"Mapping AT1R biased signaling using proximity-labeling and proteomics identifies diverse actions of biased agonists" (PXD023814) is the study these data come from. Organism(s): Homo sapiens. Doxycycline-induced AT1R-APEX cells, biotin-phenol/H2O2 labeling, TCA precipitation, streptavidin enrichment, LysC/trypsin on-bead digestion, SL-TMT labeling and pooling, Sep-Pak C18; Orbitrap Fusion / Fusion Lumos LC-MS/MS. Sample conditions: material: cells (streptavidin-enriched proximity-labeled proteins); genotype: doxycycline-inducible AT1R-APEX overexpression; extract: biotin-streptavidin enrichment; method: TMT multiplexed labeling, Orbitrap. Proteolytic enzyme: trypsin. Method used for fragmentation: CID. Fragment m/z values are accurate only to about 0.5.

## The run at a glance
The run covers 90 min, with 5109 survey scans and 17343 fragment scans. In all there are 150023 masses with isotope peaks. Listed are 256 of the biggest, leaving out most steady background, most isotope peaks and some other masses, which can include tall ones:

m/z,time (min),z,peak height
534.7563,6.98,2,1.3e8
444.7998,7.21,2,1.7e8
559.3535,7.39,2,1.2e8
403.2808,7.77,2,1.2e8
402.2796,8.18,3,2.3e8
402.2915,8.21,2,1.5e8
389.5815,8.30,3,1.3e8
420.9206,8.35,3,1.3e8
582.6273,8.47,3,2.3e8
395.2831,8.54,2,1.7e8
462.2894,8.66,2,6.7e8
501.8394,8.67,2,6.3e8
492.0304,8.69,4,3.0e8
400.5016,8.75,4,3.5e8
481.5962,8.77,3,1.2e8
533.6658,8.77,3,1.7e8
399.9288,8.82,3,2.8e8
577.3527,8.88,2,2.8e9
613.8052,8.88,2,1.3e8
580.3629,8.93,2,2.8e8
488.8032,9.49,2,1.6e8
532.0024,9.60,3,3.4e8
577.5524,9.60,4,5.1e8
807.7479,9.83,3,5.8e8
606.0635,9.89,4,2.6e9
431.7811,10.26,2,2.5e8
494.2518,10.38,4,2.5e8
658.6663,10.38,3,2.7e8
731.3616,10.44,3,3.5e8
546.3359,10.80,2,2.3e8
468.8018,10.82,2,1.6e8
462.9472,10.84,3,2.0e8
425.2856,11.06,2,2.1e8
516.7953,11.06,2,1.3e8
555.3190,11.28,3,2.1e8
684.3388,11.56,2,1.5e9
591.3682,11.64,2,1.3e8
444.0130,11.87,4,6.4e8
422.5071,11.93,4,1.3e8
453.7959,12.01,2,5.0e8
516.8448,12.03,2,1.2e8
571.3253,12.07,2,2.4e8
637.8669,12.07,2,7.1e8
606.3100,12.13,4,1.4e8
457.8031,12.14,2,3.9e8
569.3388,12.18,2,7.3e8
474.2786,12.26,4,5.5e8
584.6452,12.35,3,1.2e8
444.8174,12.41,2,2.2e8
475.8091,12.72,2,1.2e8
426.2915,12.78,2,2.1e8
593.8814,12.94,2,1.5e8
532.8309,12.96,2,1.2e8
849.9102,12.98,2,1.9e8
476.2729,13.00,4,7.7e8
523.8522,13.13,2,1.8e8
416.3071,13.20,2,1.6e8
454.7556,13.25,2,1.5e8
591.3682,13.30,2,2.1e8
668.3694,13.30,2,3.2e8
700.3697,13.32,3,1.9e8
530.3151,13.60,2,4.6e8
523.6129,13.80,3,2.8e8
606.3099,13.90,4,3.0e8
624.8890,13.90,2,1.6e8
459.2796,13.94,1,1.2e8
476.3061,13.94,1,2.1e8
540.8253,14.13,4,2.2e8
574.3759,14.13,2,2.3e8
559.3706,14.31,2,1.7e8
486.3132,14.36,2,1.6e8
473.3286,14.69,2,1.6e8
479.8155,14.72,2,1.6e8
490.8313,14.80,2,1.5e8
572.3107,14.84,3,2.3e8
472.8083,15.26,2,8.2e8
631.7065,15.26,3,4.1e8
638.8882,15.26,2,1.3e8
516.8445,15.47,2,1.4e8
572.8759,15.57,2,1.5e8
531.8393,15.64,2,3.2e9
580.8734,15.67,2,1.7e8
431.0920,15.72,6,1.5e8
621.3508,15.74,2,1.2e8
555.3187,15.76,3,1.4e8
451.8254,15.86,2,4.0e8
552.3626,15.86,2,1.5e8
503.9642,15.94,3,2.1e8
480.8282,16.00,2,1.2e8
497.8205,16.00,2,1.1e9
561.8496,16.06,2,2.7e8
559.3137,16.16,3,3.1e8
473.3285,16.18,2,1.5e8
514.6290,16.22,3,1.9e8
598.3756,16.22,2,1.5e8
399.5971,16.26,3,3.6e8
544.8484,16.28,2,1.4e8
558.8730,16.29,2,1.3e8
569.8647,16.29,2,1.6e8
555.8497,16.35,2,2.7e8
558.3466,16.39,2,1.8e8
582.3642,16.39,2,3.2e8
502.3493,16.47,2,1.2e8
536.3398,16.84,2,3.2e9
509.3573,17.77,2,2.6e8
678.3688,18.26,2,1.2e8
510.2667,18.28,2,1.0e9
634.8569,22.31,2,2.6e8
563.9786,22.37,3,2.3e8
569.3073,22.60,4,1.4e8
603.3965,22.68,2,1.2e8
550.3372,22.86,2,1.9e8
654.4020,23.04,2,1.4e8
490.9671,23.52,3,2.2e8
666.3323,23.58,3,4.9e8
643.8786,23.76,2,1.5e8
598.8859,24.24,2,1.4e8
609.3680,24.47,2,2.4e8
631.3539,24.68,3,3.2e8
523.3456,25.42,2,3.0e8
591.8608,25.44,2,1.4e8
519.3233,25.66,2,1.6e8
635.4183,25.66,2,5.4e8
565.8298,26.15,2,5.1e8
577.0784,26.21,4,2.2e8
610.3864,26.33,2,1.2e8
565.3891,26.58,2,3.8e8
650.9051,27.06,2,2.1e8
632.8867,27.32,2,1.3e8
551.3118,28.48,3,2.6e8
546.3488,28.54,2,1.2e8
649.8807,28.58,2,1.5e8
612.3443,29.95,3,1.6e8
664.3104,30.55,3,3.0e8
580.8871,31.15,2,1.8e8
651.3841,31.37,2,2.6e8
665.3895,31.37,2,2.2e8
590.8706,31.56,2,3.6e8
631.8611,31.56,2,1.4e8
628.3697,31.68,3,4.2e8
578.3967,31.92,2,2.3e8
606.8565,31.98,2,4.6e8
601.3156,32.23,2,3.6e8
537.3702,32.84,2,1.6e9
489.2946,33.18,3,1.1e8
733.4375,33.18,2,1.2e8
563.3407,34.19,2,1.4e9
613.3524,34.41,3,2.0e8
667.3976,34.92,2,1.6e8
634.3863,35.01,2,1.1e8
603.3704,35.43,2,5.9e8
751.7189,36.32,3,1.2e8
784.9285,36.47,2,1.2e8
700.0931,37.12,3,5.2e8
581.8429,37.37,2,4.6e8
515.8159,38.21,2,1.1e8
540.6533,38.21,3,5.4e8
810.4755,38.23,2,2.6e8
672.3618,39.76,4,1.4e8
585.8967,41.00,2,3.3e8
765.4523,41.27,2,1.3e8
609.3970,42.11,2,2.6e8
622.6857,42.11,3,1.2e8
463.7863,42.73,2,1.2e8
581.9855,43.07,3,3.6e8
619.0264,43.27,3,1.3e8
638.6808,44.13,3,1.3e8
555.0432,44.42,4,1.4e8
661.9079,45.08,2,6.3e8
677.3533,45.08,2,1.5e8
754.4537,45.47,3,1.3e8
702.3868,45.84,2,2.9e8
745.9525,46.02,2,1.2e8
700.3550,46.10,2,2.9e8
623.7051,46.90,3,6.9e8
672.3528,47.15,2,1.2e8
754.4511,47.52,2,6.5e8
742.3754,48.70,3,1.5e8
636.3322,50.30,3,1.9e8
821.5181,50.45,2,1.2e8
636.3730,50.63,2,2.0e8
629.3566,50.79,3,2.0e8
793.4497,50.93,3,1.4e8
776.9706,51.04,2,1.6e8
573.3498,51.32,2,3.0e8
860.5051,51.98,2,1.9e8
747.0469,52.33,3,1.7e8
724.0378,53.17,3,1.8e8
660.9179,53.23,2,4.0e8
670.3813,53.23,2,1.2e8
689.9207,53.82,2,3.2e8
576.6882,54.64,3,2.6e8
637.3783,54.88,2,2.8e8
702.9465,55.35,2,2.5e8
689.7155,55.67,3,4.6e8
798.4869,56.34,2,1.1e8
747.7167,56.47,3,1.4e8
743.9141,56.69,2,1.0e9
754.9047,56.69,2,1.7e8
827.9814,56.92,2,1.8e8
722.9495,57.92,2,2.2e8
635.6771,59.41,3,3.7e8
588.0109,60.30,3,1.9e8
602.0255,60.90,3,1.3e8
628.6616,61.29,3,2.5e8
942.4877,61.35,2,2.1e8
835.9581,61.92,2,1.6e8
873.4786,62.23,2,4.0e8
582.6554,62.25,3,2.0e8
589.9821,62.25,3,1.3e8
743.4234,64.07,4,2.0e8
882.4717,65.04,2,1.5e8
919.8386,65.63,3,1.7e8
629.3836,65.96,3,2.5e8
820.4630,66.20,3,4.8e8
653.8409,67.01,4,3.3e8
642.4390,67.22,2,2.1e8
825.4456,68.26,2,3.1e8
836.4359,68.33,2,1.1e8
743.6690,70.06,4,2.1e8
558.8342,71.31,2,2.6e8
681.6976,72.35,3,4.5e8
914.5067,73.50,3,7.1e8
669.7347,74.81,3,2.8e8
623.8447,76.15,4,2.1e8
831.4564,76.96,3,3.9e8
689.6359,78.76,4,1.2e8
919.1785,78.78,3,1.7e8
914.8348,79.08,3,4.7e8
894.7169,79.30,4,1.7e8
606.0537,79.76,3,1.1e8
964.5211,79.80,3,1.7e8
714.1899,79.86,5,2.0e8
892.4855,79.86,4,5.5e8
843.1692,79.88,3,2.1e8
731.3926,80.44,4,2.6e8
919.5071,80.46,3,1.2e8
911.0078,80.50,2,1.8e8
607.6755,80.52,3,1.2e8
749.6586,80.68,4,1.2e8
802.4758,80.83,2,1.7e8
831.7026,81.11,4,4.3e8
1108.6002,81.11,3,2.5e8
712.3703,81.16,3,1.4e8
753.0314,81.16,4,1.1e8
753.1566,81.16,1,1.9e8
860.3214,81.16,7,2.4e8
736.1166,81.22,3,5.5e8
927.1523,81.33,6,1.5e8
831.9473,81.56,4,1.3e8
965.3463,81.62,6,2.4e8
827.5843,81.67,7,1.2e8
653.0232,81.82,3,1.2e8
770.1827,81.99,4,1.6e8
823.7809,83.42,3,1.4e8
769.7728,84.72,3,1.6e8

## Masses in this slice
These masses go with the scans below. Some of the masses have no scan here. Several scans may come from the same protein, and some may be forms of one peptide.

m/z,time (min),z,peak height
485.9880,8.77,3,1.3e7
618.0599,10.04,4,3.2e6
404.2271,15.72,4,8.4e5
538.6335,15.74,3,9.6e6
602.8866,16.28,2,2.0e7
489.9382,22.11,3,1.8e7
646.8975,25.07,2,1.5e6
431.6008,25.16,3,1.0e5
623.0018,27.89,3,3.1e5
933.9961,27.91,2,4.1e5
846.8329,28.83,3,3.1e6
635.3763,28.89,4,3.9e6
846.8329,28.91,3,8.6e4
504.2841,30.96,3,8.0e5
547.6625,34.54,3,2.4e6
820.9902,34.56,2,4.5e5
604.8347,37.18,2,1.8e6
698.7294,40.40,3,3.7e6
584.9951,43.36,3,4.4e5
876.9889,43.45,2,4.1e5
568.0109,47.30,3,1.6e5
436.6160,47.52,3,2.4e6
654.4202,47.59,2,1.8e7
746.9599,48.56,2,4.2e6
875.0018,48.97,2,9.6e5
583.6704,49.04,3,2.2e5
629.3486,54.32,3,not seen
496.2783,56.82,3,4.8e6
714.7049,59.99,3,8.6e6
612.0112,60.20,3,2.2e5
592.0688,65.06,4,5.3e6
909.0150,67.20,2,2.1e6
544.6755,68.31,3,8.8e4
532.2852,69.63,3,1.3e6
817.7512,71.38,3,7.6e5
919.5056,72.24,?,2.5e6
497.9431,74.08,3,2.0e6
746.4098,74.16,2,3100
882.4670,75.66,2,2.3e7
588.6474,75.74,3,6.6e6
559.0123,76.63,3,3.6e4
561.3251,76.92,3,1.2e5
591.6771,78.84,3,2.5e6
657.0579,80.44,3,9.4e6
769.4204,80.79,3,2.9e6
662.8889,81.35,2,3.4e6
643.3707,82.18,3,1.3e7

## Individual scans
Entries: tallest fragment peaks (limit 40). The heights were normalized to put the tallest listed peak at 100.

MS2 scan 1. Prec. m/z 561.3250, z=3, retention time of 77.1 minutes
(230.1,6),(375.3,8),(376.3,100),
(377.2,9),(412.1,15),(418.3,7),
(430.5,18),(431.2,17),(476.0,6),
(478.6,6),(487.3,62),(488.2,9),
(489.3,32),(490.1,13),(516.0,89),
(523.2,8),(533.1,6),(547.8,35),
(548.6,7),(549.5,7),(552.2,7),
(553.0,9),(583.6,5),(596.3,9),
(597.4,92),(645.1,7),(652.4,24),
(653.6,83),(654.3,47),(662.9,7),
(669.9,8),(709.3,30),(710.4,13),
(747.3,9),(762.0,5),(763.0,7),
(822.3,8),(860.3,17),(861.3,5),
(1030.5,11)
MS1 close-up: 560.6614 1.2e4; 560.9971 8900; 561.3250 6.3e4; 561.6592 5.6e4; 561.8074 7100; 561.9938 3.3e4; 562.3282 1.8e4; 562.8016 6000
Peak annotations: y1 (376.3), y1+i (377.2), y5^2 (412.1), b5^2 (430.5), b6^2 (487.3), y2 (489.3), b7^2 (516.0), y7^2 (533.1), y8^2 or b8^2 (597.4), y3 (652.4), b9^2 (653.6), y4 (709.3), y4+i (710.4), b4 (747.3), b5 (860.3), b5+i (861.3), b7 (1030.5)
Proposed peptides:
1. (tmt)-C(cam)VEEILGYLK(tmt) | high
Source protein: Huntingtin (HTT, P42858)

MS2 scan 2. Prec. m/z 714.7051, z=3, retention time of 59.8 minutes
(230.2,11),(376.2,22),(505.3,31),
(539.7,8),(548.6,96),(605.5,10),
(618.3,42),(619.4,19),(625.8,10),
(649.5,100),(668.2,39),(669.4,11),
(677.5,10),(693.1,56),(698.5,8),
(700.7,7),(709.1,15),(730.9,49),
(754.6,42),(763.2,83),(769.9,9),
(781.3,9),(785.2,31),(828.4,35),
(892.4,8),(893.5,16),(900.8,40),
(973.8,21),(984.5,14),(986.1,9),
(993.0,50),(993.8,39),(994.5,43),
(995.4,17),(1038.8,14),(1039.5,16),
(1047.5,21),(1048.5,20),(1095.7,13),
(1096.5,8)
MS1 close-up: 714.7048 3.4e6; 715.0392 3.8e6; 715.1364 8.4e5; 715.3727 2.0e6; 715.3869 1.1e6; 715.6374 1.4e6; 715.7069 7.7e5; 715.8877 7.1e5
Peak annotations: no ion series assigned
Proposed peptides: unknown

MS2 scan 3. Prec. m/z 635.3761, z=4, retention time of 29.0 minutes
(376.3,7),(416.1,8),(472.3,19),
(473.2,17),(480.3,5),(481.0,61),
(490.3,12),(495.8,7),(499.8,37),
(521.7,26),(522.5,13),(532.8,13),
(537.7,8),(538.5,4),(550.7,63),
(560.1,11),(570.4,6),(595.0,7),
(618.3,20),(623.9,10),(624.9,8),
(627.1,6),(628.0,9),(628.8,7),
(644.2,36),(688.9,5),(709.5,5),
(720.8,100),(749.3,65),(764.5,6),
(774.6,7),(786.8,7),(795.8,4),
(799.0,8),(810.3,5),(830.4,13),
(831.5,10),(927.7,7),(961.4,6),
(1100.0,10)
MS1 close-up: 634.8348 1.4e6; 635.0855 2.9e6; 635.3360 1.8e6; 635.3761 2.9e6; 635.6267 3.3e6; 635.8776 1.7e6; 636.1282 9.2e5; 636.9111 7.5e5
Peak annotations: y1 (376.3), b6^2 or y6^2 (416.1), b7^2 (472.3), y10^3 (481.0), y11^3 (499.8), y12^3 (532.8), b9^2 (550.7), y13^3 (570.4), y7^2 (595.0), b11-H2O^2 (618.3), y10^2 (720.8), y11^2 (749.3), b6 (830.4)
Proposed peptides:
1. (tmt)-NISSAQIVGPGPK(tmt)PEASAK(tmt) | fairly high
Source protein: IST1 homolog (IST1, P53990)

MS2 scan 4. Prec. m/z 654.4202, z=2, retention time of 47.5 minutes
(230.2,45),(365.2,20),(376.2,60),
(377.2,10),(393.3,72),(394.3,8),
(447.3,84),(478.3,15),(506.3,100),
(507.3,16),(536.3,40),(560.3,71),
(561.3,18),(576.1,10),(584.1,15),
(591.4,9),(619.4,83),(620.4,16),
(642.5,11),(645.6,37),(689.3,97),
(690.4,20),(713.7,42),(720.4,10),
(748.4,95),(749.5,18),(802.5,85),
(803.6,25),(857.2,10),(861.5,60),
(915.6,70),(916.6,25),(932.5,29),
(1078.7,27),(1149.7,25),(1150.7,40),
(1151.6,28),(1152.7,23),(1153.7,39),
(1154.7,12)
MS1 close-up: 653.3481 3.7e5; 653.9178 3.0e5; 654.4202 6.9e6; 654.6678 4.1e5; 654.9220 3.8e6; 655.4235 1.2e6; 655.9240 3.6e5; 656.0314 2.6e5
Peak annotations: a1 (365.2), y1 (376.2), y1+i (377.2), b1 (393.3), b1+i (394.3), y2 (447.3), a2 (478.3), b2 (506.3), b2+i (507.3), y3 (560.3), y3+i (561.3), a3 (591.4), b3 (619.4), b3+i (620.4), p-H2O^2 (645.6), y4 (689.3), y4+i (690.4), a4 (720.4), b4 (748.4), b4+i (749.5), y5 (802.5), y5+i (803.6), b5 (861.5), y6 (915.6), y6+i (916.6), b6 (932.5)
Proposed peptides:
1. (tmt)-YLIEIAK(tmt) | high
Source protein: IST1 homolog (IST1, P53990)

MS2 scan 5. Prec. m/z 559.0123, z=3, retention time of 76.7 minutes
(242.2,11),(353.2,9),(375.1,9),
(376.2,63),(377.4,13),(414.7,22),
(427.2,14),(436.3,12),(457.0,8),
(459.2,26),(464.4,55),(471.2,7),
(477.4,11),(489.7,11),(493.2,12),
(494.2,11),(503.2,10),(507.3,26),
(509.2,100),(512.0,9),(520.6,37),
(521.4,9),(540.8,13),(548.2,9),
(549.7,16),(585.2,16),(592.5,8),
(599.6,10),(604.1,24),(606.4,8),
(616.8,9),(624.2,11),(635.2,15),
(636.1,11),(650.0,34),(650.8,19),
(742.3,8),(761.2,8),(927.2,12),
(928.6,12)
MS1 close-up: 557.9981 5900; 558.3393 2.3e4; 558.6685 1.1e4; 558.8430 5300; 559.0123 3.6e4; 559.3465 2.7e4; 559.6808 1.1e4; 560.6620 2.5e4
Peak annotations: y1 (376.2), y1+i (377.4), b6^2 (414.7), b7^2 (464.4), y2 (507.3), b8^2 (520.6), b9^2 (585.2), y3 (635.2), b10^2 (650.0)
Proposed peptides:
1. (tmt)-VALDSLVLQMK(tmt) | fairly high
Source protein: Probable ATP-dependent RNA helicase DHX34 (DHX34, Q14147)

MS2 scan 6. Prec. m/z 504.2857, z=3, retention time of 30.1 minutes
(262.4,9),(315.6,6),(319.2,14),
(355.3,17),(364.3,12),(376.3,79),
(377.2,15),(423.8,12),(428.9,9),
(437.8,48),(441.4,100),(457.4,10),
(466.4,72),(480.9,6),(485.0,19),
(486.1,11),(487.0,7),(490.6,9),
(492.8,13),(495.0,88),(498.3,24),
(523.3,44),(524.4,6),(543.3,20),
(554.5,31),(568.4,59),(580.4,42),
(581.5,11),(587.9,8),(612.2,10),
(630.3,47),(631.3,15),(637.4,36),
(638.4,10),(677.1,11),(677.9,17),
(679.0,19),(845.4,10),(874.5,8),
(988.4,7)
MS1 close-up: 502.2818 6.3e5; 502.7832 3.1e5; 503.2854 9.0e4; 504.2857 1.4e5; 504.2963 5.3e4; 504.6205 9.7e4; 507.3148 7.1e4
Peak annotations: y2^2 (262.4), b4^2 (315.6), y4^2 (319.2), b5-H2O^2 (355.3), b5^2 (364.3), y1 (376.3), y1+i (377.2), b6-H2O^2 (428.9), b6^2 (437.8), y6^2 (441.4), b7-H2O^2 (457.4), b7^2 (466.4), y7^2 (485.0), b8^2 (495.0), p-H2O^3 (498.3), y2 (523.3), y2+i (524.4), b3 (543.3), b9^2 (568.4), y3 (580.4), y3+i (581.5), b4-H2O (612.2), b4 (630.3), b4+i (631.3), y4 (637.4), y4+i (638.4), b6 (874.5), b8 (988.4)
Proposed peptides:
1. (tmt)-NAQSPFGGFK(tmt) | high
Source protein: Retinal dehydrogenase 2 (ALDH1A2, O94788)

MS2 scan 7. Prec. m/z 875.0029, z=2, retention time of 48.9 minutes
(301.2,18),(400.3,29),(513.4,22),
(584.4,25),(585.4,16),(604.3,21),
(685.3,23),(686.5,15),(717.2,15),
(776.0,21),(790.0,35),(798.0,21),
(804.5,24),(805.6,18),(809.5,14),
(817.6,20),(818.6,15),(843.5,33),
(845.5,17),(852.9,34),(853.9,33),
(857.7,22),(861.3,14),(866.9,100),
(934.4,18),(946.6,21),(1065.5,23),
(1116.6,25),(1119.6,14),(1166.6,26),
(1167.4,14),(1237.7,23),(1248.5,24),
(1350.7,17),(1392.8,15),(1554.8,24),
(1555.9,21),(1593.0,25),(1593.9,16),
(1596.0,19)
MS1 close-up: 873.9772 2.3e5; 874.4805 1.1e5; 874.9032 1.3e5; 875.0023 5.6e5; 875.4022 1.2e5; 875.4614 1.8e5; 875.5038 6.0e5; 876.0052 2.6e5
Peak annotations: b1 (301.2), b2 (400.3), b3 (513.4), b4 (584.4), y4 (604.3), y6 (804.5), p-NH3^2 (866.9)
Proposed peptides:
1. (tmt)-AVLATMESLNGGK(tmt) | high
Source protein: Retinal dehydrogenase 2 (ALDH1A2, O94788)

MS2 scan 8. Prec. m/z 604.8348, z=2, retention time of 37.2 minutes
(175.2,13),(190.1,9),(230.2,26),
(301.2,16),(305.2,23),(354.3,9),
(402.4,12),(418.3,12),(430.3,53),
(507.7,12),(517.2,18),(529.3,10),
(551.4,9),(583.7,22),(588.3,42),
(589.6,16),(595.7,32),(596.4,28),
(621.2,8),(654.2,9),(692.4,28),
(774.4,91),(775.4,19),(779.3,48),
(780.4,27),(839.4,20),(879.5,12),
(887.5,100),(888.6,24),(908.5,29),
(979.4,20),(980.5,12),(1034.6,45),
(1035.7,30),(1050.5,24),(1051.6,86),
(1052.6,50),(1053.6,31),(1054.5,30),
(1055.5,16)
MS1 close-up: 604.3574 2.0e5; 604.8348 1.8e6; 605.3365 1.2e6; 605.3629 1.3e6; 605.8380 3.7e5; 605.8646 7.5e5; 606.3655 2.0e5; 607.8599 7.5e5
Peak annotations: y1 (175.2), b1 (301.2), y2-NH3 (305.2), a2 (402.4), y3-NH3 (418.3), b2 (430.3), b3 (517.2), b4 (588.3), p-H2O^2 (595.7), y4 (621.2), y5 (692.4), b5 (774.4), b5+i (775.4), y6 (779.3), y6+i (780.4), b6 (887.5), b6+i (888.6), y7 (908.5), b7 (1034.6), b7+i (1035.7)
Proposed peptides:
1. (tmt)-AESAWLFR | high
Source protein: Sodium/hydrogen exchanger 6 (SLC9A6, Q92581)

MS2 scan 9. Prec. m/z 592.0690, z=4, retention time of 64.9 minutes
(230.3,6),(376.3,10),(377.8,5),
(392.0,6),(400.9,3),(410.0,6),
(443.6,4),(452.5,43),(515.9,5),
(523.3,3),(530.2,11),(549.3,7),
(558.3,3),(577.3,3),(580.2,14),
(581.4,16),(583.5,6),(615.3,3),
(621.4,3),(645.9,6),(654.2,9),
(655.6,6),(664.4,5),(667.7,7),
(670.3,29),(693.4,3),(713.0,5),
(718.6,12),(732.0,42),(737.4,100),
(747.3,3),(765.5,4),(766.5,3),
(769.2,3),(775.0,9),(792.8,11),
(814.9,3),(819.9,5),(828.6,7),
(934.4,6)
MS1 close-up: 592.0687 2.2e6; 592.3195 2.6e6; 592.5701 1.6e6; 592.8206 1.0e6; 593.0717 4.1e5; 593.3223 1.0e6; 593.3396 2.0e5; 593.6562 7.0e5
Peak annotations: no ion series assigned
Proposed peptides: no peptide assigned

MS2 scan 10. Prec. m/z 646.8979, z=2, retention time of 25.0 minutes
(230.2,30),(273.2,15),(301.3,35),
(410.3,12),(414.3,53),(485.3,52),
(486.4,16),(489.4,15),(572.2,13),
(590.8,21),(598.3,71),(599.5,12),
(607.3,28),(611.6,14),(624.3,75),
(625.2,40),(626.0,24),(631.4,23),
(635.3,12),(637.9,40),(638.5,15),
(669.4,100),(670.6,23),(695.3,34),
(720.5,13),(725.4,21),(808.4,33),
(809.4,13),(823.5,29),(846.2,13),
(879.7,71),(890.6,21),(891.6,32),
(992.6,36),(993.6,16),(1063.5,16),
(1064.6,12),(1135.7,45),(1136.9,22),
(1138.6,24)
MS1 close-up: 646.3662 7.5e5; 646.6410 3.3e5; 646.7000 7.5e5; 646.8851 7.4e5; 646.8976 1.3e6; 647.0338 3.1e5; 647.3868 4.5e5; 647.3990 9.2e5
Peak annotations: a1 (273.2), b1 (301.3), b2 (414.3), b3 (485.3), b3+i (486.4), b4 (598.3), b4+i (599.5), y6-NH3 (607.3), y6 (624.3), y6+i (625.2), p-H2O^2 (637.9), b5 (669.4), b5+i (670.6), y7 (695.3), y8 (808.4), y8+i (809.4), b7 (823.5), y10 (992.6), y10+i (993.6)
Proposed peptides:
1. (tmt)-ALALAPGPPTR | high
Source protein: Microtubule-associated protein 1A (MAP1A, P78559)

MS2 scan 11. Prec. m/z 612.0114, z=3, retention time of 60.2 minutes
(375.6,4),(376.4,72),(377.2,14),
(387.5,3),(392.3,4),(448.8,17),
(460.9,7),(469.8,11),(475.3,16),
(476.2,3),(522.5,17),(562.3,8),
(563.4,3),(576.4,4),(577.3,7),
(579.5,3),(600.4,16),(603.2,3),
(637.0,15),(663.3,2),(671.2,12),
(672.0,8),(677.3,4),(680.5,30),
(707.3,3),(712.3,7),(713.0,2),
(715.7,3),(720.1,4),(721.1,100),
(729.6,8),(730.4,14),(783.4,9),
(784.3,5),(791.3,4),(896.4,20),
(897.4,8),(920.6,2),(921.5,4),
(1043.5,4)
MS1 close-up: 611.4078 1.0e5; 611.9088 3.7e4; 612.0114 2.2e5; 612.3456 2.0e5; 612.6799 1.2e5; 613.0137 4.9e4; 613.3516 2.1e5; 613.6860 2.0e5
Peak annotations: y1 (376.4), y1+i (377.2), b5^2 (448.8), y6^2 (469.8), y2 (475.3), y2+i (476.2), b6^2 (522.5), y3 (562.3), y3+i (563.4), b7^2 (579.5), b3-NH3 (603.2), b8^2 (637.0), b9-H2O^2 (671.2), y4 (677.3), b9^2 (680.5), y10-H2O^2 (712.3), b10-H2O^2 or y10^2 (721.1), b10^2 (729.6), b4 (783.4), b4+i (784.3), y5 (791.3), b5 (896.4), b5+i (897.4), y6-NH3 (921.5), b6 (1043.5)
Proposed peptides:
1. (tmt)-YINYIFNDSVK(tmt) | high
Source protein: E3 ISG15--protein ligase HERC5 (HERC5, Q9UII4)

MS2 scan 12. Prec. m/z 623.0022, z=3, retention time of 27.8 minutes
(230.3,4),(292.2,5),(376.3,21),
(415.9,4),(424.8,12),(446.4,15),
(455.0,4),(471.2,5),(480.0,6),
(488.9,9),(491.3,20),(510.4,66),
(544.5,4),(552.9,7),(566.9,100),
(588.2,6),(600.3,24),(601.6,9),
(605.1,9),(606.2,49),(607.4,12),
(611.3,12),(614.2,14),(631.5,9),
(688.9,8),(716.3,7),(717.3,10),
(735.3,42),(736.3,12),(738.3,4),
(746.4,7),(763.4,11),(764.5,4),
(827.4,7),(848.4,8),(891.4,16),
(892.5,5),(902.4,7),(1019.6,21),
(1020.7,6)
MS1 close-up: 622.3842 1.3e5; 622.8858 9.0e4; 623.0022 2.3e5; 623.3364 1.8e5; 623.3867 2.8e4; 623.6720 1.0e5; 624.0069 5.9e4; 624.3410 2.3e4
Peak annotations: y1 (376.3), y5^2 (424.8), b5^2 (446.4), b2 (471.2), y6^2 (488.9), y2 (491.3), b6^2 (510.4), y7^2 (552.9), b7^2 (566.9), y3-H2O (588.2), b3 (600.3), y3 (606.2), y3+i (607.4), b8^2 (631.5), b9^2 (688.9), y4-H2O (717.3), y4 (735.3), y4+i (736.3), b4 (763.4), b4+i (764.5), y5 (848.4), b5 (891.4), b5+i (892.5), b6 (1019.6), b6+i (1020.7)
Proposed peptides:
1. (tmt)-QLEYQQLEDDK(tmt) | high
Source protein: Band 4.1-like protein 3 (EPB41L3, Q9Y2J2)

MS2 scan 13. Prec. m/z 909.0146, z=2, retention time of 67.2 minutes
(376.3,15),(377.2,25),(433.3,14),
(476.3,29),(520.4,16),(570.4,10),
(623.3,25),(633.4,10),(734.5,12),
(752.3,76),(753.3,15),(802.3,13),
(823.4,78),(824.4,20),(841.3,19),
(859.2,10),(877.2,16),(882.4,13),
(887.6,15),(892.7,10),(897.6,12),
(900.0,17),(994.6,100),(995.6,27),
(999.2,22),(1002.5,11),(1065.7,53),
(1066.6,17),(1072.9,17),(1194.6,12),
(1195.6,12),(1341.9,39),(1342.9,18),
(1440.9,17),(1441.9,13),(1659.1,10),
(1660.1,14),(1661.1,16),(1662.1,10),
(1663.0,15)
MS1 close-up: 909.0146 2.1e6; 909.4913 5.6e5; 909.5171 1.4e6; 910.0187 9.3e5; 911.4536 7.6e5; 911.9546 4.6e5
Peak annotations: y1 (376.3), b1 (377.2), y2 (433.3), b2 (476.3), y3 (520.4), b3 (623.3), y4 (633.4), y5 or b4-H2O (734.5), b4 (752.3), b4+i (753.3), b5 (823.4), b5+i (824.4), y6 (897.6), p-H2O^2 (900.0), y7 (994.6), y7+i (995.6), y8 (1065.7), y8+i (1066.6), y9 (1194.6), y10 (1341.9), y10+i (1342.9), y11 (1440.9)
Proposed peptides:
1. (tmt)-FVFEAPYTLSGK(tmt) | high
Source protein: Dedicator of cytokinesis protein 11 (DOCK11, Q5JSL3)

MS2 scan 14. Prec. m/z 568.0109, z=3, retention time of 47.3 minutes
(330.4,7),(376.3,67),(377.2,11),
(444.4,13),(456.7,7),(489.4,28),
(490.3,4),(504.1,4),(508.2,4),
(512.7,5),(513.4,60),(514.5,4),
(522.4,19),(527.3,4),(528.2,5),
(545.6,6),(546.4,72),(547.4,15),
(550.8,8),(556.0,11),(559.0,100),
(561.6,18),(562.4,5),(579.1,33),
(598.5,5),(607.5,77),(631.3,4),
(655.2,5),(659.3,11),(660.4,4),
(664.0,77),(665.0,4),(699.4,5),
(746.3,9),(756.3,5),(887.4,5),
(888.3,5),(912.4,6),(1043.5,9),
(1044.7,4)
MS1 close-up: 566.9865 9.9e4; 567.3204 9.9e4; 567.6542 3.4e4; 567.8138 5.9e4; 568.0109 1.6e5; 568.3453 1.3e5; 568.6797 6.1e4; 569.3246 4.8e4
Peak annotations: y4^2 (330.4), y1 (376.3), y1+i (377.2), y2 (489.4), y2+i (490.3), b8-H2O^2 (513.4), b8^2 (522.4), y3 (546.4), y3+i (547.4), b9^2 (579.1), b10-H2O^2 (598.5), b10^2 (607.5), b4 (631.3), y4 (659.3), y4+i (660.4), b11^2 (664.0), b5 (746.3), b8 (1043.5), b8+i (1044.7)
Proposed peptides:
1. (tmt)-LNSSDPSLIGLK(tmt) | high
Source protein: Probable ATP-dependent RNA helicase DDX20 (DDX20, Q9UHI6)

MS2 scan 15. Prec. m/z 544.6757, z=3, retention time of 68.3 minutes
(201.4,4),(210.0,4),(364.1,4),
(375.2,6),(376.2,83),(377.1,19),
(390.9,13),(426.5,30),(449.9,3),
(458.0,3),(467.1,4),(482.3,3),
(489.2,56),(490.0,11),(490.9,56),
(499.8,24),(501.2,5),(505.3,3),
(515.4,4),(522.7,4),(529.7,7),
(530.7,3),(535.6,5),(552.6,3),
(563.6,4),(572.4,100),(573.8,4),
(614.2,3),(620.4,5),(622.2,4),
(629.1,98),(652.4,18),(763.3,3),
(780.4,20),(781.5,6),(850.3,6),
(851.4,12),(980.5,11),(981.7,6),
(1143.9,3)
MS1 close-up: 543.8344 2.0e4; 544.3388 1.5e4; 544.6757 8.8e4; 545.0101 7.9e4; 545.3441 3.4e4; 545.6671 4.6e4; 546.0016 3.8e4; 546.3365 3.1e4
Peak annotations: y1 (376.2), y1+i (377.1), b6^2 (390.9), b7^2 or y5^2 (426.5), y2 (489.2), y2+i (490.0), b8^2 (490.9), b9^2 (572.4), b10^2 (629.1), y3 (652.4), y4-H2O (763.3), b6 (780.4), b7 (851.4), b8 (980.5), b8+i (981.7)
Proposed peptides:
1. (tmt)-LLAGPVAEYLK(tmt) | high
Source protein: Adenylyl cyclase-associated protein 1 (CAP1, Q01518)

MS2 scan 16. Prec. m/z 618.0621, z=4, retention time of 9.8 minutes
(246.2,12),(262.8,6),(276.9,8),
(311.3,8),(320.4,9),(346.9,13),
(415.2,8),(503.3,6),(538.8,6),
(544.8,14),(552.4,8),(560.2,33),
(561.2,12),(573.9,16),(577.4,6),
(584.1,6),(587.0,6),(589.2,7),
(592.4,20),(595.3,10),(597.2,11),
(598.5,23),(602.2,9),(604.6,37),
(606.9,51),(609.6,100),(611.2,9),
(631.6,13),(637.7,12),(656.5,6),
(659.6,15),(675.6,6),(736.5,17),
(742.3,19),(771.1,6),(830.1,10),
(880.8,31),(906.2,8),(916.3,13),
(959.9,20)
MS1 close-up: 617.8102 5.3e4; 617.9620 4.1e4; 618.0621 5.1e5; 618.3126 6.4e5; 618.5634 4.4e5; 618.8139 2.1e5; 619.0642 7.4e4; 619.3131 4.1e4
Peak annotations: no ion series assigned
Proposed peptides: unknown

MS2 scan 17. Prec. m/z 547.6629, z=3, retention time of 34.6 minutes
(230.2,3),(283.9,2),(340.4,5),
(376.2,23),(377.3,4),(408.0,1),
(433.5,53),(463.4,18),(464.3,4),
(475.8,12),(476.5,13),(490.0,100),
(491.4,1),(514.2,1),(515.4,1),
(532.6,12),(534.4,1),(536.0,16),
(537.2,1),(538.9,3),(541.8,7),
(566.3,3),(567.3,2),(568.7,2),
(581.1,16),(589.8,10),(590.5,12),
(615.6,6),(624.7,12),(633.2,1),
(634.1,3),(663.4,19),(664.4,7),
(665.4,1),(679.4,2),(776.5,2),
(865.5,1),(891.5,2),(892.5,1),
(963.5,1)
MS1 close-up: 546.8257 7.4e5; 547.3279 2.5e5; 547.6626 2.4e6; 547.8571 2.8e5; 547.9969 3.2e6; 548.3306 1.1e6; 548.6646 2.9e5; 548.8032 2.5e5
Peak annotations: b3^2 (283.9), b4^2 (340.4), y1 (376.2), y1+i (377.3), b6^2 (433.5), y2 (463.4), y2+i (464.3), b7^2 (490.0), p-H2O^3 (541.8), b3 (566.3), b3+i (567.3), b9-H2O^2 or b9-NH3^2 (581.1), b9^2 (589.8), b10-H2O^2 or b10-NH3^2 (624.7), y4 (663.4), y4+i (664.4), b4 (679.4), y5 (776.5), b6 (865.5), y6 (891.5), y6+i (892.5)
Proposed peptides:
1. (tmt)-AQHLADILSSK(tmt) | high
Source protein: Probable ATP-dependent RNA helicase DDX20 (DDX20, Q9UHI6)

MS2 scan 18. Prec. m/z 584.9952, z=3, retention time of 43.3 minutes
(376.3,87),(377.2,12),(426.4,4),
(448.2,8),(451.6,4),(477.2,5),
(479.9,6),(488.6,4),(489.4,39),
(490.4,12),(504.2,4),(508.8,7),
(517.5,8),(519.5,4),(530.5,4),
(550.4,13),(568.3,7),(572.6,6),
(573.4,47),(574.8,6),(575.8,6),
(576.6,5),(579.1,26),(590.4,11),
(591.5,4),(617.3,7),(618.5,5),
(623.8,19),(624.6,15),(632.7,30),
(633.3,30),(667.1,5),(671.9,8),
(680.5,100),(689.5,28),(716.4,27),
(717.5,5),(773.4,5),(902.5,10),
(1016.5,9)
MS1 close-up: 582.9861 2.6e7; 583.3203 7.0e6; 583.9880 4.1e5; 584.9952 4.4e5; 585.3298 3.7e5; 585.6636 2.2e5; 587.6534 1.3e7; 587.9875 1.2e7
Peak annotations: y1 (376.3), y1+i (377.2), y5^2 (426.4), y2 (489.4), y2+i (490.4), b2 (504.2), b7^2 (508.8), y7^2 (519.5), b8-H2O^2 or y3-NH3 (573.4), p-H2O^3 (579.1), y3 (590.4), y3+i (591.5), b3 (617.3), b9-H2O^2 (623.8), b9^2 (632.7), b10-H2O^2 (680.5), b10^2 (689.5), b4 (716.4), b4+i (717.5), b5 (773.4), b6 (902.5), b7 (1016.5)
Proposed peptides:
1. (tmt)-NC(cam)LVGENFTIK(tmt) | high
Source protein: Epithelial discoidin domain-containing receptor 1 (DDR1, Q08345)

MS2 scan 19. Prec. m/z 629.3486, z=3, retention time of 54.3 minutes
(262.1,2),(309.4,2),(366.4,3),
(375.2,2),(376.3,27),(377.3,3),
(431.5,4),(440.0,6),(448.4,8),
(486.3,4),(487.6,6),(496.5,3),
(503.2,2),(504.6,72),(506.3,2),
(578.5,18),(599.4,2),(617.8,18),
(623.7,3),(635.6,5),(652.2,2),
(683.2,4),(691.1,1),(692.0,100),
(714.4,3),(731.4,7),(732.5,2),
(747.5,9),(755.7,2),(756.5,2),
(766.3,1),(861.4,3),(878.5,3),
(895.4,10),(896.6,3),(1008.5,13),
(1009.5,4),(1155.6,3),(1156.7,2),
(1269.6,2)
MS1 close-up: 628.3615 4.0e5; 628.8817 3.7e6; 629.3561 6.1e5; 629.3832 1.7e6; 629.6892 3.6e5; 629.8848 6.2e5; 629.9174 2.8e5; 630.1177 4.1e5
Peak annotations: y1 (376.3), y1+i (377.3), y5^2 (431.5), b5^2 (440.0), b2 (503.2), y6^2 or b6-H2O^2 (504.6), y7^2 (578.5), y9^2 (692.0), b4 (731.4), y5 (861.4), b5 (878.5), y6 (1008.5), y6+i (1009.5), y7 (1155.6), y7+i (1156.7)
Proposed peptides:
1. (tmt)-C(cam)LEVFFEGWLK(tmt) | fairly high
Source protein: Tripartite motif-containing protein 66 (TRIM66, O15016)

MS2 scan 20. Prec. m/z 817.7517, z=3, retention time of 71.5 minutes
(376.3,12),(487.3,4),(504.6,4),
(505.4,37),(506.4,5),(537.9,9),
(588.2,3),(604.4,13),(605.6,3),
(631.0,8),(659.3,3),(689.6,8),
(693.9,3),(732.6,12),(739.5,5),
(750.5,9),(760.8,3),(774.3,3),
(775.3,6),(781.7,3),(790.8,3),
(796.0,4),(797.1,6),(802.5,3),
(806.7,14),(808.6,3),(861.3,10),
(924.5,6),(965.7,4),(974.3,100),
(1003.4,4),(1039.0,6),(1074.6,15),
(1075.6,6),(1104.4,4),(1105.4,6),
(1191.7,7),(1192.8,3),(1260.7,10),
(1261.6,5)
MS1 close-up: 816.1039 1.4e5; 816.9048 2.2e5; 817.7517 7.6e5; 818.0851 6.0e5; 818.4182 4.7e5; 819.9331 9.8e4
Peak annotations: y1 (376.3), y2-H2O (487.3), y2 (505.4), y2+i (506.4), b8^2 (537.9), y3 (604.4), b9^2 (631.0), b10^2 (659.3), y9^2 (689.6), y4 (732.6), b11^2 (739.5), b5 (775.3), b12^2 (796.0), y5 (861.3), b14^2 (924.5), b15^2 (974.3), b7 (1003.4), b8 (1074.6), b8+i (1075.6), y8 (1191.7), y8+i (1192.8), b9 (1260.7), b9+i (1261.6)
Proposed peptides:
1. (tmt)-MVSDINNAWGC(cam)LEQVEK(tmt) | high
Source protein: Alpha-actinin-1 (ACTN1, P12814)

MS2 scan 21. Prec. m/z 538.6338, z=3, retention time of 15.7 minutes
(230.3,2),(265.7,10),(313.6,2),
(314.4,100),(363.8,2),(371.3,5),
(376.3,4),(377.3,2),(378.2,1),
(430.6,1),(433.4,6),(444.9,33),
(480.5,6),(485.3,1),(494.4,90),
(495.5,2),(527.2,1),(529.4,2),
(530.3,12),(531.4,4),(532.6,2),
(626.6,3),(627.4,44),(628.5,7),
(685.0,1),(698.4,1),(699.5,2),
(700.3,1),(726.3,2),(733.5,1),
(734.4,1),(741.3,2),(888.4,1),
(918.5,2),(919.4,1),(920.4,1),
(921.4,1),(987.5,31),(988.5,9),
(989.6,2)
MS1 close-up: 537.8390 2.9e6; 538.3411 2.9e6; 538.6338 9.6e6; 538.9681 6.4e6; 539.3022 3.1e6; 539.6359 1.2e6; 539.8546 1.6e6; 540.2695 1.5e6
Peak annotations: y3^2 (265.7), y4^2 (314.4), y5^2 (363.8), b5^2 (371.3), y1 (376.3), y2 (433.4), b6^2 (444.9), b7^2 (494.4), y3 (530.3), y3+i (531.4), y4 (627.4), y4+i (628.5), b6 (888.4), b7 (987.5), b7+i (988.5)
Proposed peptides:
1. (tmt)-MEGGHFVPPGK(tmt) | high
Source protein: 182 kDa tankyrase-1-binding protein (TNKS1BP1, Q9C0C2)

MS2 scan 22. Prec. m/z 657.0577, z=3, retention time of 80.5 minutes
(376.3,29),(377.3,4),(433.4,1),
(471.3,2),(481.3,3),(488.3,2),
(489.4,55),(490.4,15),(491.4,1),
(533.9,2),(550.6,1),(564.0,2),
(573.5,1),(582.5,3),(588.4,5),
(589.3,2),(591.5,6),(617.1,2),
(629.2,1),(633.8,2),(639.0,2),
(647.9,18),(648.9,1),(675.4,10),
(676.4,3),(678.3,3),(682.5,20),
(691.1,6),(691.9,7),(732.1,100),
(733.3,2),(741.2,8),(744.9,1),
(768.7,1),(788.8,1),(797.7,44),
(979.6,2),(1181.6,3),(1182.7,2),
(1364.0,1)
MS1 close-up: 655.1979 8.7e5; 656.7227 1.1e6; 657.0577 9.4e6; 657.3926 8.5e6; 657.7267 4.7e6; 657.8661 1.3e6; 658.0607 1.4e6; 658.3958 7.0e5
Peak annotations: y1 (376.3), b7-H2O^2 (481.3), y2 (489.4), b8^2 (533.9), b9-H2O^2 (582.5), y3 (588.4), y3+i (589.3), b9^2 (591.5), b10^2 (647.9), y4 (675.4), y4+i (676.4), b4 (678.3), b11-H2O^2 (682.5), b11^2 (691.9), b12-H2O^2 (732.1), b12^2 (741.2), b13^2 (797.7), b7 (979.6), b9 (1181.6), b9+i (1182.7)
Proposed peptides:
1. (tmt)-FSTISTLSDISVLK(tmt) | high
Source protein: Protein EFR3 homolog B (EFR3B, Q9Y2G0)

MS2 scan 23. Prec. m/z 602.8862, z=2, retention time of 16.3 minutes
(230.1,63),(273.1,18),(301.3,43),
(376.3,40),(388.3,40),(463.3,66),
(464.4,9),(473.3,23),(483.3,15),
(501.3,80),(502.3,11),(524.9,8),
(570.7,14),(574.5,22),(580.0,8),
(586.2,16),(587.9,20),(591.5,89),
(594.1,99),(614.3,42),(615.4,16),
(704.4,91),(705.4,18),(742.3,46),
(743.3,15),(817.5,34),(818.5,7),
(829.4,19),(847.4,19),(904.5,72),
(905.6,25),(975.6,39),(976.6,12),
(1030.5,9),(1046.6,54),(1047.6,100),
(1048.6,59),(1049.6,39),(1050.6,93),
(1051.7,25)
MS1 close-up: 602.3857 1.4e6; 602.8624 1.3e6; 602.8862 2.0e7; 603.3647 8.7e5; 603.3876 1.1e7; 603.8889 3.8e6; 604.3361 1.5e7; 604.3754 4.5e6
Peak annotations: a1 (273.1), b1 (301.3), y1 (376.3), b2 (388.3), y2 (463.3), y2+i (464.4), a3 (473.3), b3-H2O (483.3), b3 (501.3), b3+i (502.3), y3 (591.5), p-H2O^2 (594.1), b4 (614.3), b4+i (615.4), y4 (704.4), y4+i (705.4), b5 (742.3), b5+i (743.3), y5 (817.5), y5+i (818.5), b6 (829.4), y6 (904.5), y6+i (905.6)
Proposed peptides:
1. (tmt)-ASLLQSK(tmt) | high
Source protein: Protein EFR3 homolog B (EFR3B, Q9Y2G0)

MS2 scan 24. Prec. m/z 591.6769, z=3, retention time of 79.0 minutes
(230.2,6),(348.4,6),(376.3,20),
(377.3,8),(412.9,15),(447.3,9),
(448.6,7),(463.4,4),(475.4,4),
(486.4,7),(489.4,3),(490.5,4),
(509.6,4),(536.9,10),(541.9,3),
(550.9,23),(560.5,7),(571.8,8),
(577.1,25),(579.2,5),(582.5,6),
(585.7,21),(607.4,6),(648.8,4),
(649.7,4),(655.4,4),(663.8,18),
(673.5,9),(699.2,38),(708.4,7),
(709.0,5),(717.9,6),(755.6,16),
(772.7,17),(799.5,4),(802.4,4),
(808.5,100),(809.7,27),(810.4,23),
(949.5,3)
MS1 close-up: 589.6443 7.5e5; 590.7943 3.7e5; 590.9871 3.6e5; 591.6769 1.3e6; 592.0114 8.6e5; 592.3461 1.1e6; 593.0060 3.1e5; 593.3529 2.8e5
Peak annotations: y1 (376.3), b1 (377.3), y5^2 (412.9), y2 (447.3), b7^2 (475.4), b8-H2O^2 (541.9), b8^2 (550.9), y3 (560.5), p-H2O^3 (585.7), b9^2 (607.4), b10^2 or y10^2 (663.8), y4 (673.5), y11^2 or b11^2 (699.2), b7 (949.5)
Proposed peptides:
1. (tmt)-FAATTVEEILAK(tmt) with a sodium ion in place of a proton (+21.982 Da) (unlocalised) | fairly high
Source protein: 182 kDa tankyrase-1-binding protein (TNKS1BP1, Q9C0C2)

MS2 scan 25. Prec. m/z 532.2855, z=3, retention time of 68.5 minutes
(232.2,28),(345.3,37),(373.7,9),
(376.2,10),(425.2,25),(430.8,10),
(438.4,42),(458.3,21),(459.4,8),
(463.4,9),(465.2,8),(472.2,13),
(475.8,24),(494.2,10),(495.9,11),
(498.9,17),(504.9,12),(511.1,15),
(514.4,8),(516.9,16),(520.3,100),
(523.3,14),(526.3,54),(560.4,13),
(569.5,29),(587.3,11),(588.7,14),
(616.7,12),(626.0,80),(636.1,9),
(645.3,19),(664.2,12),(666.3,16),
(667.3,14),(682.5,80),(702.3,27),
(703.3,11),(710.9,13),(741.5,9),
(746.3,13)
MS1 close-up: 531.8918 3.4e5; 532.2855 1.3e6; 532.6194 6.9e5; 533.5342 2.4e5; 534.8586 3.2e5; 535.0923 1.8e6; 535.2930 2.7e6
Peak annotations: y2 (232.2), y3 (345.3), y7^2 (425.2), b6-H2O^2 (438.4), y4 (458.3), y4+i (459.4), y8^2 (475.8), b7^2 (504.9), y9^2 (511.1), p-H2O^3 (526.3), b8-H2O^2 (560.4), y5 (587.3), b9^2 (626.0), b4 (645.3), b10^2 (682.5), y6 (702.3), y6+i (703.3), b11^2 (710.9), b5 (746.3)
Proposed peptides:
1. (tmt)-AWSATFDELIGR | high
Source protein: High affinity cationic amino acid transporter 1 (SLC7A1, P30825)

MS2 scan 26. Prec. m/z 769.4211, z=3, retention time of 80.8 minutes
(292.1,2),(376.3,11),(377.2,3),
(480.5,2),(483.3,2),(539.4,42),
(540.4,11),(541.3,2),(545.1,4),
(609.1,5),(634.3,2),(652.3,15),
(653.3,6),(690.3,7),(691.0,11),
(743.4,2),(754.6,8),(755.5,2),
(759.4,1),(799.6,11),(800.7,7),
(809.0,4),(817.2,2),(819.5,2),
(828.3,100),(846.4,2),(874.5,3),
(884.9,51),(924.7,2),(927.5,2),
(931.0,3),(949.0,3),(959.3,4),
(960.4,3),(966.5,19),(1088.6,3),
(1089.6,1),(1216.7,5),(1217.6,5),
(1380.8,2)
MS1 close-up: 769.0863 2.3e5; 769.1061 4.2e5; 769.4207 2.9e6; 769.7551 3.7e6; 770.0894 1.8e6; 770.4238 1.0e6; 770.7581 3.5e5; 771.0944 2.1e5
Peak annotations: y1 (376.3), y1+i (377.2), y2 (539.4), y2+i (540.4), b8^2 (545.1), b9^2 (609.1), y3 (652.3), y3+i (653.3), b10^2 (690.3), b11^2 (754.6), y4 (799.6), y4+i (800.7), b12^2 (828.3), b6 (846.4), b13^2 (884.9), b8 (1088.6), b8+i (1089.6), b9 (1216.7), b9+i (1217.6)
Proposed peptides:
1. (tmt)-PGVFTDIEQYQFIYK(tmt) | high
Source protein: Receptor-type tyrosine-protein phosphatase gamma (PTPRG, P23470)

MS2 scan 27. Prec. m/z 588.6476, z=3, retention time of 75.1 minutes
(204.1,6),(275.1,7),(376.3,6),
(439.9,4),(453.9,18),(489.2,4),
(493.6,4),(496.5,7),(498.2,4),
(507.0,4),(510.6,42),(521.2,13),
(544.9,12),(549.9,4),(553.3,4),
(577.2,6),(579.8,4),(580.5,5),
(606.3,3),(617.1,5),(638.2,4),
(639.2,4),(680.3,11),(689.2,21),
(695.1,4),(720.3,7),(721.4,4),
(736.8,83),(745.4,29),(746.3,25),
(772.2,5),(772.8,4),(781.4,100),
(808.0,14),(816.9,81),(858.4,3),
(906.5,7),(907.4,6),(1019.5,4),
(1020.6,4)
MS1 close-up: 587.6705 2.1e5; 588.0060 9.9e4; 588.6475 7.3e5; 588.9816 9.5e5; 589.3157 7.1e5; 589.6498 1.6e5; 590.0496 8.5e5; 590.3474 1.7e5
Peak annotations: y2 (204.1), y3 (275.1), b5^2 (453.9), b6^2 (510.6), b3 (606.3), b8^2 (638.2), b9-H2O^2 or b9-NH3^2 (680.3), b9^2 (689.2), b4 (720.3), b4+i (721.4), y7 (745.4), b11^2 (781.4), b12^2 (816.9), y8 (858.4), b5 (906.5), b6 (1019.5)
Proposed peptides:
1. (tmt)-NYVNWIQQTIAAN | fairly high
Source protein: Trypsin (P00761, Sus scrofa), a common contaminant

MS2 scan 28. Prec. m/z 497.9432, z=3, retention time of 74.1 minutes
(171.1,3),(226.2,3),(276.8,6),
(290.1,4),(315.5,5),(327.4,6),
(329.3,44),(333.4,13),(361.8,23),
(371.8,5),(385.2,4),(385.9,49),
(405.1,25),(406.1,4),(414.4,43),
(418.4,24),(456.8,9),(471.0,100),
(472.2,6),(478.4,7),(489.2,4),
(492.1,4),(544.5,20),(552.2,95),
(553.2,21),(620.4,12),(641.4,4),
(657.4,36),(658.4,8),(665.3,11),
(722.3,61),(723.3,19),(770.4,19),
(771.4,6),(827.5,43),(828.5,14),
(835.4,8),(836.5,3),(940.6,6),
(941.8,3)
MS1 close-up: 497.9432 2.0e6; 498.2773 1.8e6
Peak annotations: y4^2 (276.8), y2 (290.1), b3^2 (329.3), y5^2 (333.4), y6^2 (361.8), b4^2 (385.9), y3 (405.1), y3+i (406.1), b5^2 (414.4), y7^2 (418.4), b6^2 (471.0), p-H2O^3 (492.1), b7^2 (544.5), y4 (552.2), y4+i (553.2), b3 (657.4), b3+i (658.4), y5 (665.3), y6 (722.3), y6+i (723.3), b4 (770.4), b4+i (771.4), b5 (827.5), b5+i (828.5), y7 (835.4), y7+i (836.5), b6 (940.6), b6+i (941.8)
Proposed peptides:
1. (tmt)-QIWLGLFDDR | high
Source protein: Arf-GAP domain and FG repeat-containing protein 1 (AGFG1, P52594)

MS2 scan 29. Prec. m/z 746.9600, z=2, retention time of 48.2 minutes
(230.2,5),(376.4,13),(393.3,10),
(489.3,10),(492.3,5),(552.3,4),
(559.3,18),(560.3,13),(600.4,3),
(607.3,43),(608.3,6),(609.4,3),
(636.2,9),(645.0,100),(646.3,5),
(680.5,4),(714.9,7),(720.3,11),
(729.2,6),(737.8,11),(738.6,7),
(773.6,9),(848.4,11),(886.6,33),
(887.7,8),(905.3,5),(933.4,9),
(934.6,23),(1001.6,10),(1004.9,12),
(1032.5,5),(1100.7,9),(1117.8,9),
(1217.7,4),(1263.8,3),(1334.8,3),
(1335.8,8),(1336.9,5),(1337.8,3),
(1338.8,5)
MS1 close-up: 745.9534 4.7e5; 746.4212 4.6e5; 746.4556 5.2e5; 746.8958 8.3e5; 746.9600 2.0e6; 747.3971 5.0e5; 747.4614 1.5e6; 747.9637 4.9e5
Peak annotations: y1 (376.4), b1 (393.3), y2 (489.3), b2 (492.3), b3 (607.3), b3+i (608.3), b4 (720.3), p-H2O^2 (737.8), y5 (773.6), b5 (848.4), y6 (886.6), y6+i (887.7), y7 (1001.6), y8 (1100.7), b8 (1117.8)
Proposed peptides:
1. (tmt)-YVDLQGVIK(tmt) | high
Source protein: Retinal dehydrogenase 2 (ALDH1A2, O94788)

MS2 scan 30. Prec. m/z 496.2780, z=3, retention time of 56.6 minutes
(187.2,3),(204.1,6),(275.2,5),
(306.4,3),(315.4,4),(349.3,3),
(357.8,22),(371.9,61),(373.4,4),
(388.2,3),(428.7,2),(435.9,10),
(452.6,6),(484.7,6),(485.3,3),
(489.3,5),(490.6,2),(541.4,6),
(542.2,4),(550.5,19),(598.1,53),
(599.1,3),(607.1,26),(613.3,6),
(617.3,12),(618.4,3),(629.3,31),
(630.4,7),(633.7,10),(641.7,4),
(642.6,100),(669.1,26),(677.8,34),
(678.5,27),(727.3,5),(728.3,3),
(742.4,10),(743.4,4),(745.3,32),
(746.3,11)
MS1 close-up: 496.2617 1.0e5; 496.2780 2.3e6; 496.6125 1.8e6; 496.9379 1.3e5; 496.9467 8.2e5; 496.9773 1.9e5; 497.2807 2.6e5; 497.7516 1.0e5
Compared with scan 27, the neutral mass is about 277.11 Da lighter. Shared peaks include scan 27's y2, y3 and y7. Shifted by that mass, divided by the ion's charge: scan 27's b5 to 629.3 (b3 here), b6 to 742.4 (b4 here), b6^2 to 371.9 (b4^2 here), b9^2 to 550.5 (b7^2 here), b11^2 to 642.6 (b9^2 here).
Peak annotations: y2 (204.1), y3 (275.2), b4^2 (371.9), y4 (388.2), b5^2 (435.9), y5 (489.3), b7-H2O^2 (541.4), b7^2 (550.5), b8-H2O^2 (598.1), b8^2 (607.1), y6 (617.3), y6+i (618.4), b3 (629.3), b3+i (630.4), b9^2 (642.6), b10-H2O^2 (669.1), b10^2 (677.8), y7-H2O (727.3), b4 (742.4), b4+i (743.4), y7 (745.3), y7+i (746.3)
Proposed peptides:
1. (tmt)-VNWIQQTIAAN | high
Source protein: Trypsin (P00761, Sus scrofa), a common contaminant

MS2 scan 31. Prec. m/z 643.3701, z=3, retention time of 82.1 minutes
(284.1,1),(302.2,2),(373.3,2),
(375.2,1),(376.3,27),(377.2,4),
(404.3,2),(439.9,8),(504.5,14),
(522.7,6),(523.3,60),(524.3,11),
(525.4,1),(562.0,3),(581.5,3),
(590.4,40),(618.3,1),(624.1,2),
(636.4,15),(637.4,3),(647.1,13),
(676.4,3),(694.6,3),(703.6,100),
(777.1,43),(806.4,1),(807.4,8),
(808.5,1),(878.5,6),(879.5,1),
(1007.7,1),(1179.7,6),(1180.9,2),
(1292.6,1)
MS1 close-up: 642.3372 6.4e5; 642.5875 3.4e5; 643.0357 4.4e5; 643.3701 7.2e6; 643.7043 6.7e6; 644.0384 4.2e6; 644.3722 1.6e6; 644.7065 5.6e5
Peak annotations: y1 (376.3), y1+i (377.2), b6^2 (439.9), b7^2 (504.5), y2 (523.3), y2+i (524.3), b9-H2O^2 (581.5), b9^2 (590.4), y3 (636.4), y3+i (637.4), b10^2 (647.1), b4 (676.4), b11-H2O^2 (694.6), b11^2 (703.6), b12^2 (777.1), b5 (807.4), b5+i (808.5), b6 (878.5), b6+i (879.5), b9 (1179.7), b10 (1292.6)
Proposed peptides:
1. (tmt)-VIYAMAEDGLLFK(tmt) | high
Source protein: High affinity cationic amino acid transporter 1 (SLC7A1, P30825) (or a close relative)

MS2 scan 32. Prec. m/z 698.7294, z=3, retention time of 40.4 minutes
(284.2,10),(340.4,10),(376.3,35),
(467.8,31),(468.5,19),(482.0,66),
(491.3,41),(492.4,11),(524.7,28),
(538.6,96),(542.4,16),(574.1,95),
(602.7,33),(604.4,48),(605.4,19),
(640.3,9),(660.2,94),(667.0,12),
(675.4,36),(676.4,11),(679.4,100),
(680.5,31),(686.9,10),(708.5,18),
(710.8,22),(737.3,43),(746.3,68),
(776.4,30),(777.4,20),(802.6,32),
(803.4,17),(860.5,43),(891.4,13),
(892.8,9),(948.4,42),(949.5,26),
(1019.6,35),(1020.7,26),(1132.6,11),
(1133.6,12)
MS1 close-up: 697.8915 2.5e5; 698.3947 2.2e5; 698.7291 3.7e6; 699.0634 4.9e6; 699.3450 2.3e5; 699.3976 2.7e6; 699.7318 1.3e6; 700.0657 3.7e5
Peak annotations: b4^2 (340.4), y1 (376.3), b6^2 (482.0), y2 (491.3), y2+i (492.4), b7^2 (538.6), b3 (542.4), b8^2 (574.1), b9^2 (602.7), y3 (604.4), y3+i (605.4), y10^2 or b10^2 (660.2), y4 (675.4), y4+i (676.4), b4 (679.4), b4+i (680.5), y11^2 (708.5), b11^2 (710.8), b12^2 (746.3), b5 or y5 (776.4), b13^2 (802.6), y6 (891.4), y7 (948.4), y7+i (949.5), y8 (1019.6), y8+i (1020.7), y9 (1132.6)
Proposed peptides:
1. (tmt)-ALQHPWIAGDTALDK(tmt) | high
Source protein: Calcium/calmodulin-dependent protein kinase type 1 (CAMK1, Q14012)

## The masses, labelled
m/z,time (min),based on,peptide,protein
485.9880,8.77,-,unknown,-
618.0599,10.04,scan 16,unknown,-
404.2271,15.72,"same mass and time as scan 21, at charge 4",(tmt)-MEGGHFVPPGK(tmt),TNKS1BP1
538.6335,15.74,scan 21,(tmt)-MEGGHFVPPGK(tmt),TNKS1BP1
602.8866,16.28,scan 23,(tmt)-ASLLQSK(tmt),EFR3B
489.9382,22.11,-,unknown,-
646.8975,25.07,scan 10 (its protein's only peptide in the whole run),(tmt)-ALALAPGPPTR,MAP1A (rests on one peptide)
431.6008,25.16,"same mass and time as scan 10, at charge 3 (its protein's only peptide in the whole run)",(tmt)-ALALAPGPPTR,MAP1A (rests on one peptide)
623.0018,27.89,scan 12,(tmt)-QLEYQQLEDDK(tmt),EPB41L3
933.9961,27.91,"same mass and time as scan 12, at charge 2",(tmt)-QLEYQQLEDDK(tmt),EPB41L3
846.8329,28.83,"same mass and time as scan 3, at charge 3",(tmt)-NISSAQIVGPGPK(tmt)PEASAK(tmt),IST1
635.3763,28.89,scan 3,(tmt)-NISSAQIVGPGPK(tmt)PEASAK(tmt),IST1
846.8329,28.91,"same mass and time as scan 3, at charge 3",(tmt)-NISSAQIVGPGPK(tmt)PEASAK(tmt),IST1
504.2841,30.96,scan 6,(tmt)-NAQSPFGGFK(tmt),ALDH1A2
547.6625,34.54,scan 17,(tmt)-AQHLADILSSK(tmt),DDX20
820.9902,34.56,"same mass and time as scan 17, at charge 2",(tmt)-AQHLADILSSK(tmt),DDX20
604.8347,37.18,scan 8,(tmt)-AESAWLFR,SLC9A6
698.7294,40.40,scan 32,(tmt)-ALQHPWIAGDTALDK(tmt),CAMK1
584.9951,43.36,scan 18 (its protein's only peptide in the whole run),(tmt)-NC(cam)LVGENFTIK(tmt),DDR1 (rests on one peptide)
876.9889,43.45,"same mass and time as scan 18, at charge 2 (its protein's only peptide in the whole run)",(tmt)-NC(cam)LVGENFTIK(tmt),DDR1 (rests on one peptide)
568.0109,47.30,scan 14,(tmt)-LNSSDPSLIGLK(tmt),DDX20
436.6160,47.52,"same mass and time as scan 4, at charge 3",(tmt)-YLIEIAK(tmt),IST1
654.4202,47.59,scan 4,(tmt)-YLIEIAK(tmt),IST1
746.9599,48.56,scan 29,(tmt)-YVDLQGVIK(tmt),ALDH1A2
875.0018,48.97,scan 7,(tmt)-AVLATMESLNGGK(tmt),ALDH1A2
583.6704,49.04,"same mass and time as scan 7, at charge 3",(tmt)-AVLATMESLNGGK(tmt),ALDH1A2
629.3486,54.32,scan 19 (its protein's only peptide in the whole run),(tmt)-C(cam)LEVFFEGWLK(tmt),TRIM66 (rests on one peptide)
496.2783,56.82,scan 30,(tmt)-VNWIQQTIAAN,"Trypsin (P00761) of Sus scrofa, a contaminant"
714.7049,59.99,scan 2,unknown,-
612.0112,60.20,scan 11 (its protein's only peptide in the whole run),(tmt)-YINYIFNDSVK(tmt),HERC5 (rests on one peptide)
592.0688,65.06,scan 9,unknown,-
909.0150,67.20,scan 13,(tmt)-FVFEAPYTLSGK(tmt),DOCK11
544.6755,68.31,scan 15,(tmt)-LLAGPVAEYLK(tmt),CAP1
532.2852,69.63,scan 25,(tmt)-AWSATFDELIGR,SLC7A1
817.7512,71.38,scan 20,(tmt)-MVSDINNAWGC(cam)LEQVEK(tmt),ACTN1
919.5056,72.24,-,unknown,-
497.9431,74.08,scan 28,(tmt)-QIWLGLFDDR,AGFG1
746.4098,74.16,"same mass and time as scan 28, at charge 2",(tmt)-QIWLGLFDDR,AGFG1
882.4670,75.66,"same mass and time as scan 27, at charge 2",(tmt)-NYVNWIQQTIAAN,"Trypsin (P00761) of Sus scrofa, a contaminant"
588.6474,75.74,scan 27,(tmt)-NYVNWIQQTIAAN,"Trypsin (P00761) of Sus scrofa, a contaminant"
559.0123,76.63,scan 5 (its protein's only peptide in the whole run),(tmt)-VALDSLVLQMK(tmt),DHX34 (rests on one peptide)
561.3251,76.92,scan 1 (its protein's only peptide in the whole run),(tmt)-C(cam)VEEILGYLK(tmt),HTT (rests on one peptide)
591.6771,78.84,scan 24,"(tmt)-FAATTVEEILAK(tmt) plus a sodium ion in place of a proton (+21.982 Da), site not determined",TNKS1BP1
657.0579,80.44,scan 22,(tmt)-FSTISTLSDISVLK(tmt),EFR3B
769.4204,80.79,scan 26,(tmt)-PGVFTDIEQYQFIYK(tmt),PTPRG
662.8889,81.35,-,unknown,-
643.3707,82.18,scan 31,(tmt)-VIYAMAEDGLLFK(tmt),SLC7A1 (or a close relative)

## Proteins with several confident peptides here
- Scans 3 and 4: 2 peptides of IST1 homolog (IST1, P53990). These scans cover residues 165-171 and 291-309 of its 364 residues.
- Scans 6, 7 and 29: 3 peptides of Retinal dehydrogenase 2 (ALDH1A2, O94788). These scans cover residues 118-130, 137-145 and 478-487 of its 518 residues.
- Scans 14 and 17: 2 peptides of Probable ATP-dependent RNA helicase DDX20 (DDX20, Q9UHI6). These scans cover residues 266-277 and 322-332 of its 824 residues.
- Scans 21 and 24: 2 peptides of 182 kDa tankyrase-1-binding protein (TNKS1BP1, Q9C0C2). These scans cover residues 156-167 and 1143-1153 of its 1729 residues.
- Scans 22 and 23: 2 peptides of Protein EFR3 homolog B (EFR3B, Q9Y2G0). These scans cover residues 491-504 and 767-773 of its 817 residues.
- Scans 25 and 31: 2 peptides of High affinity cationic amino acid transporter 1 (SLC7A1, P30825). These scans cover residues 131-142 and 361-373 of its 629 residues. 1 of the peptides could also come from a close relative.
- Scans 27 and 30: 2 peptides of Trypsin (P00761, Sus scrofa), a common contaminant. These scans cover residues 219-231 of its 231 residues.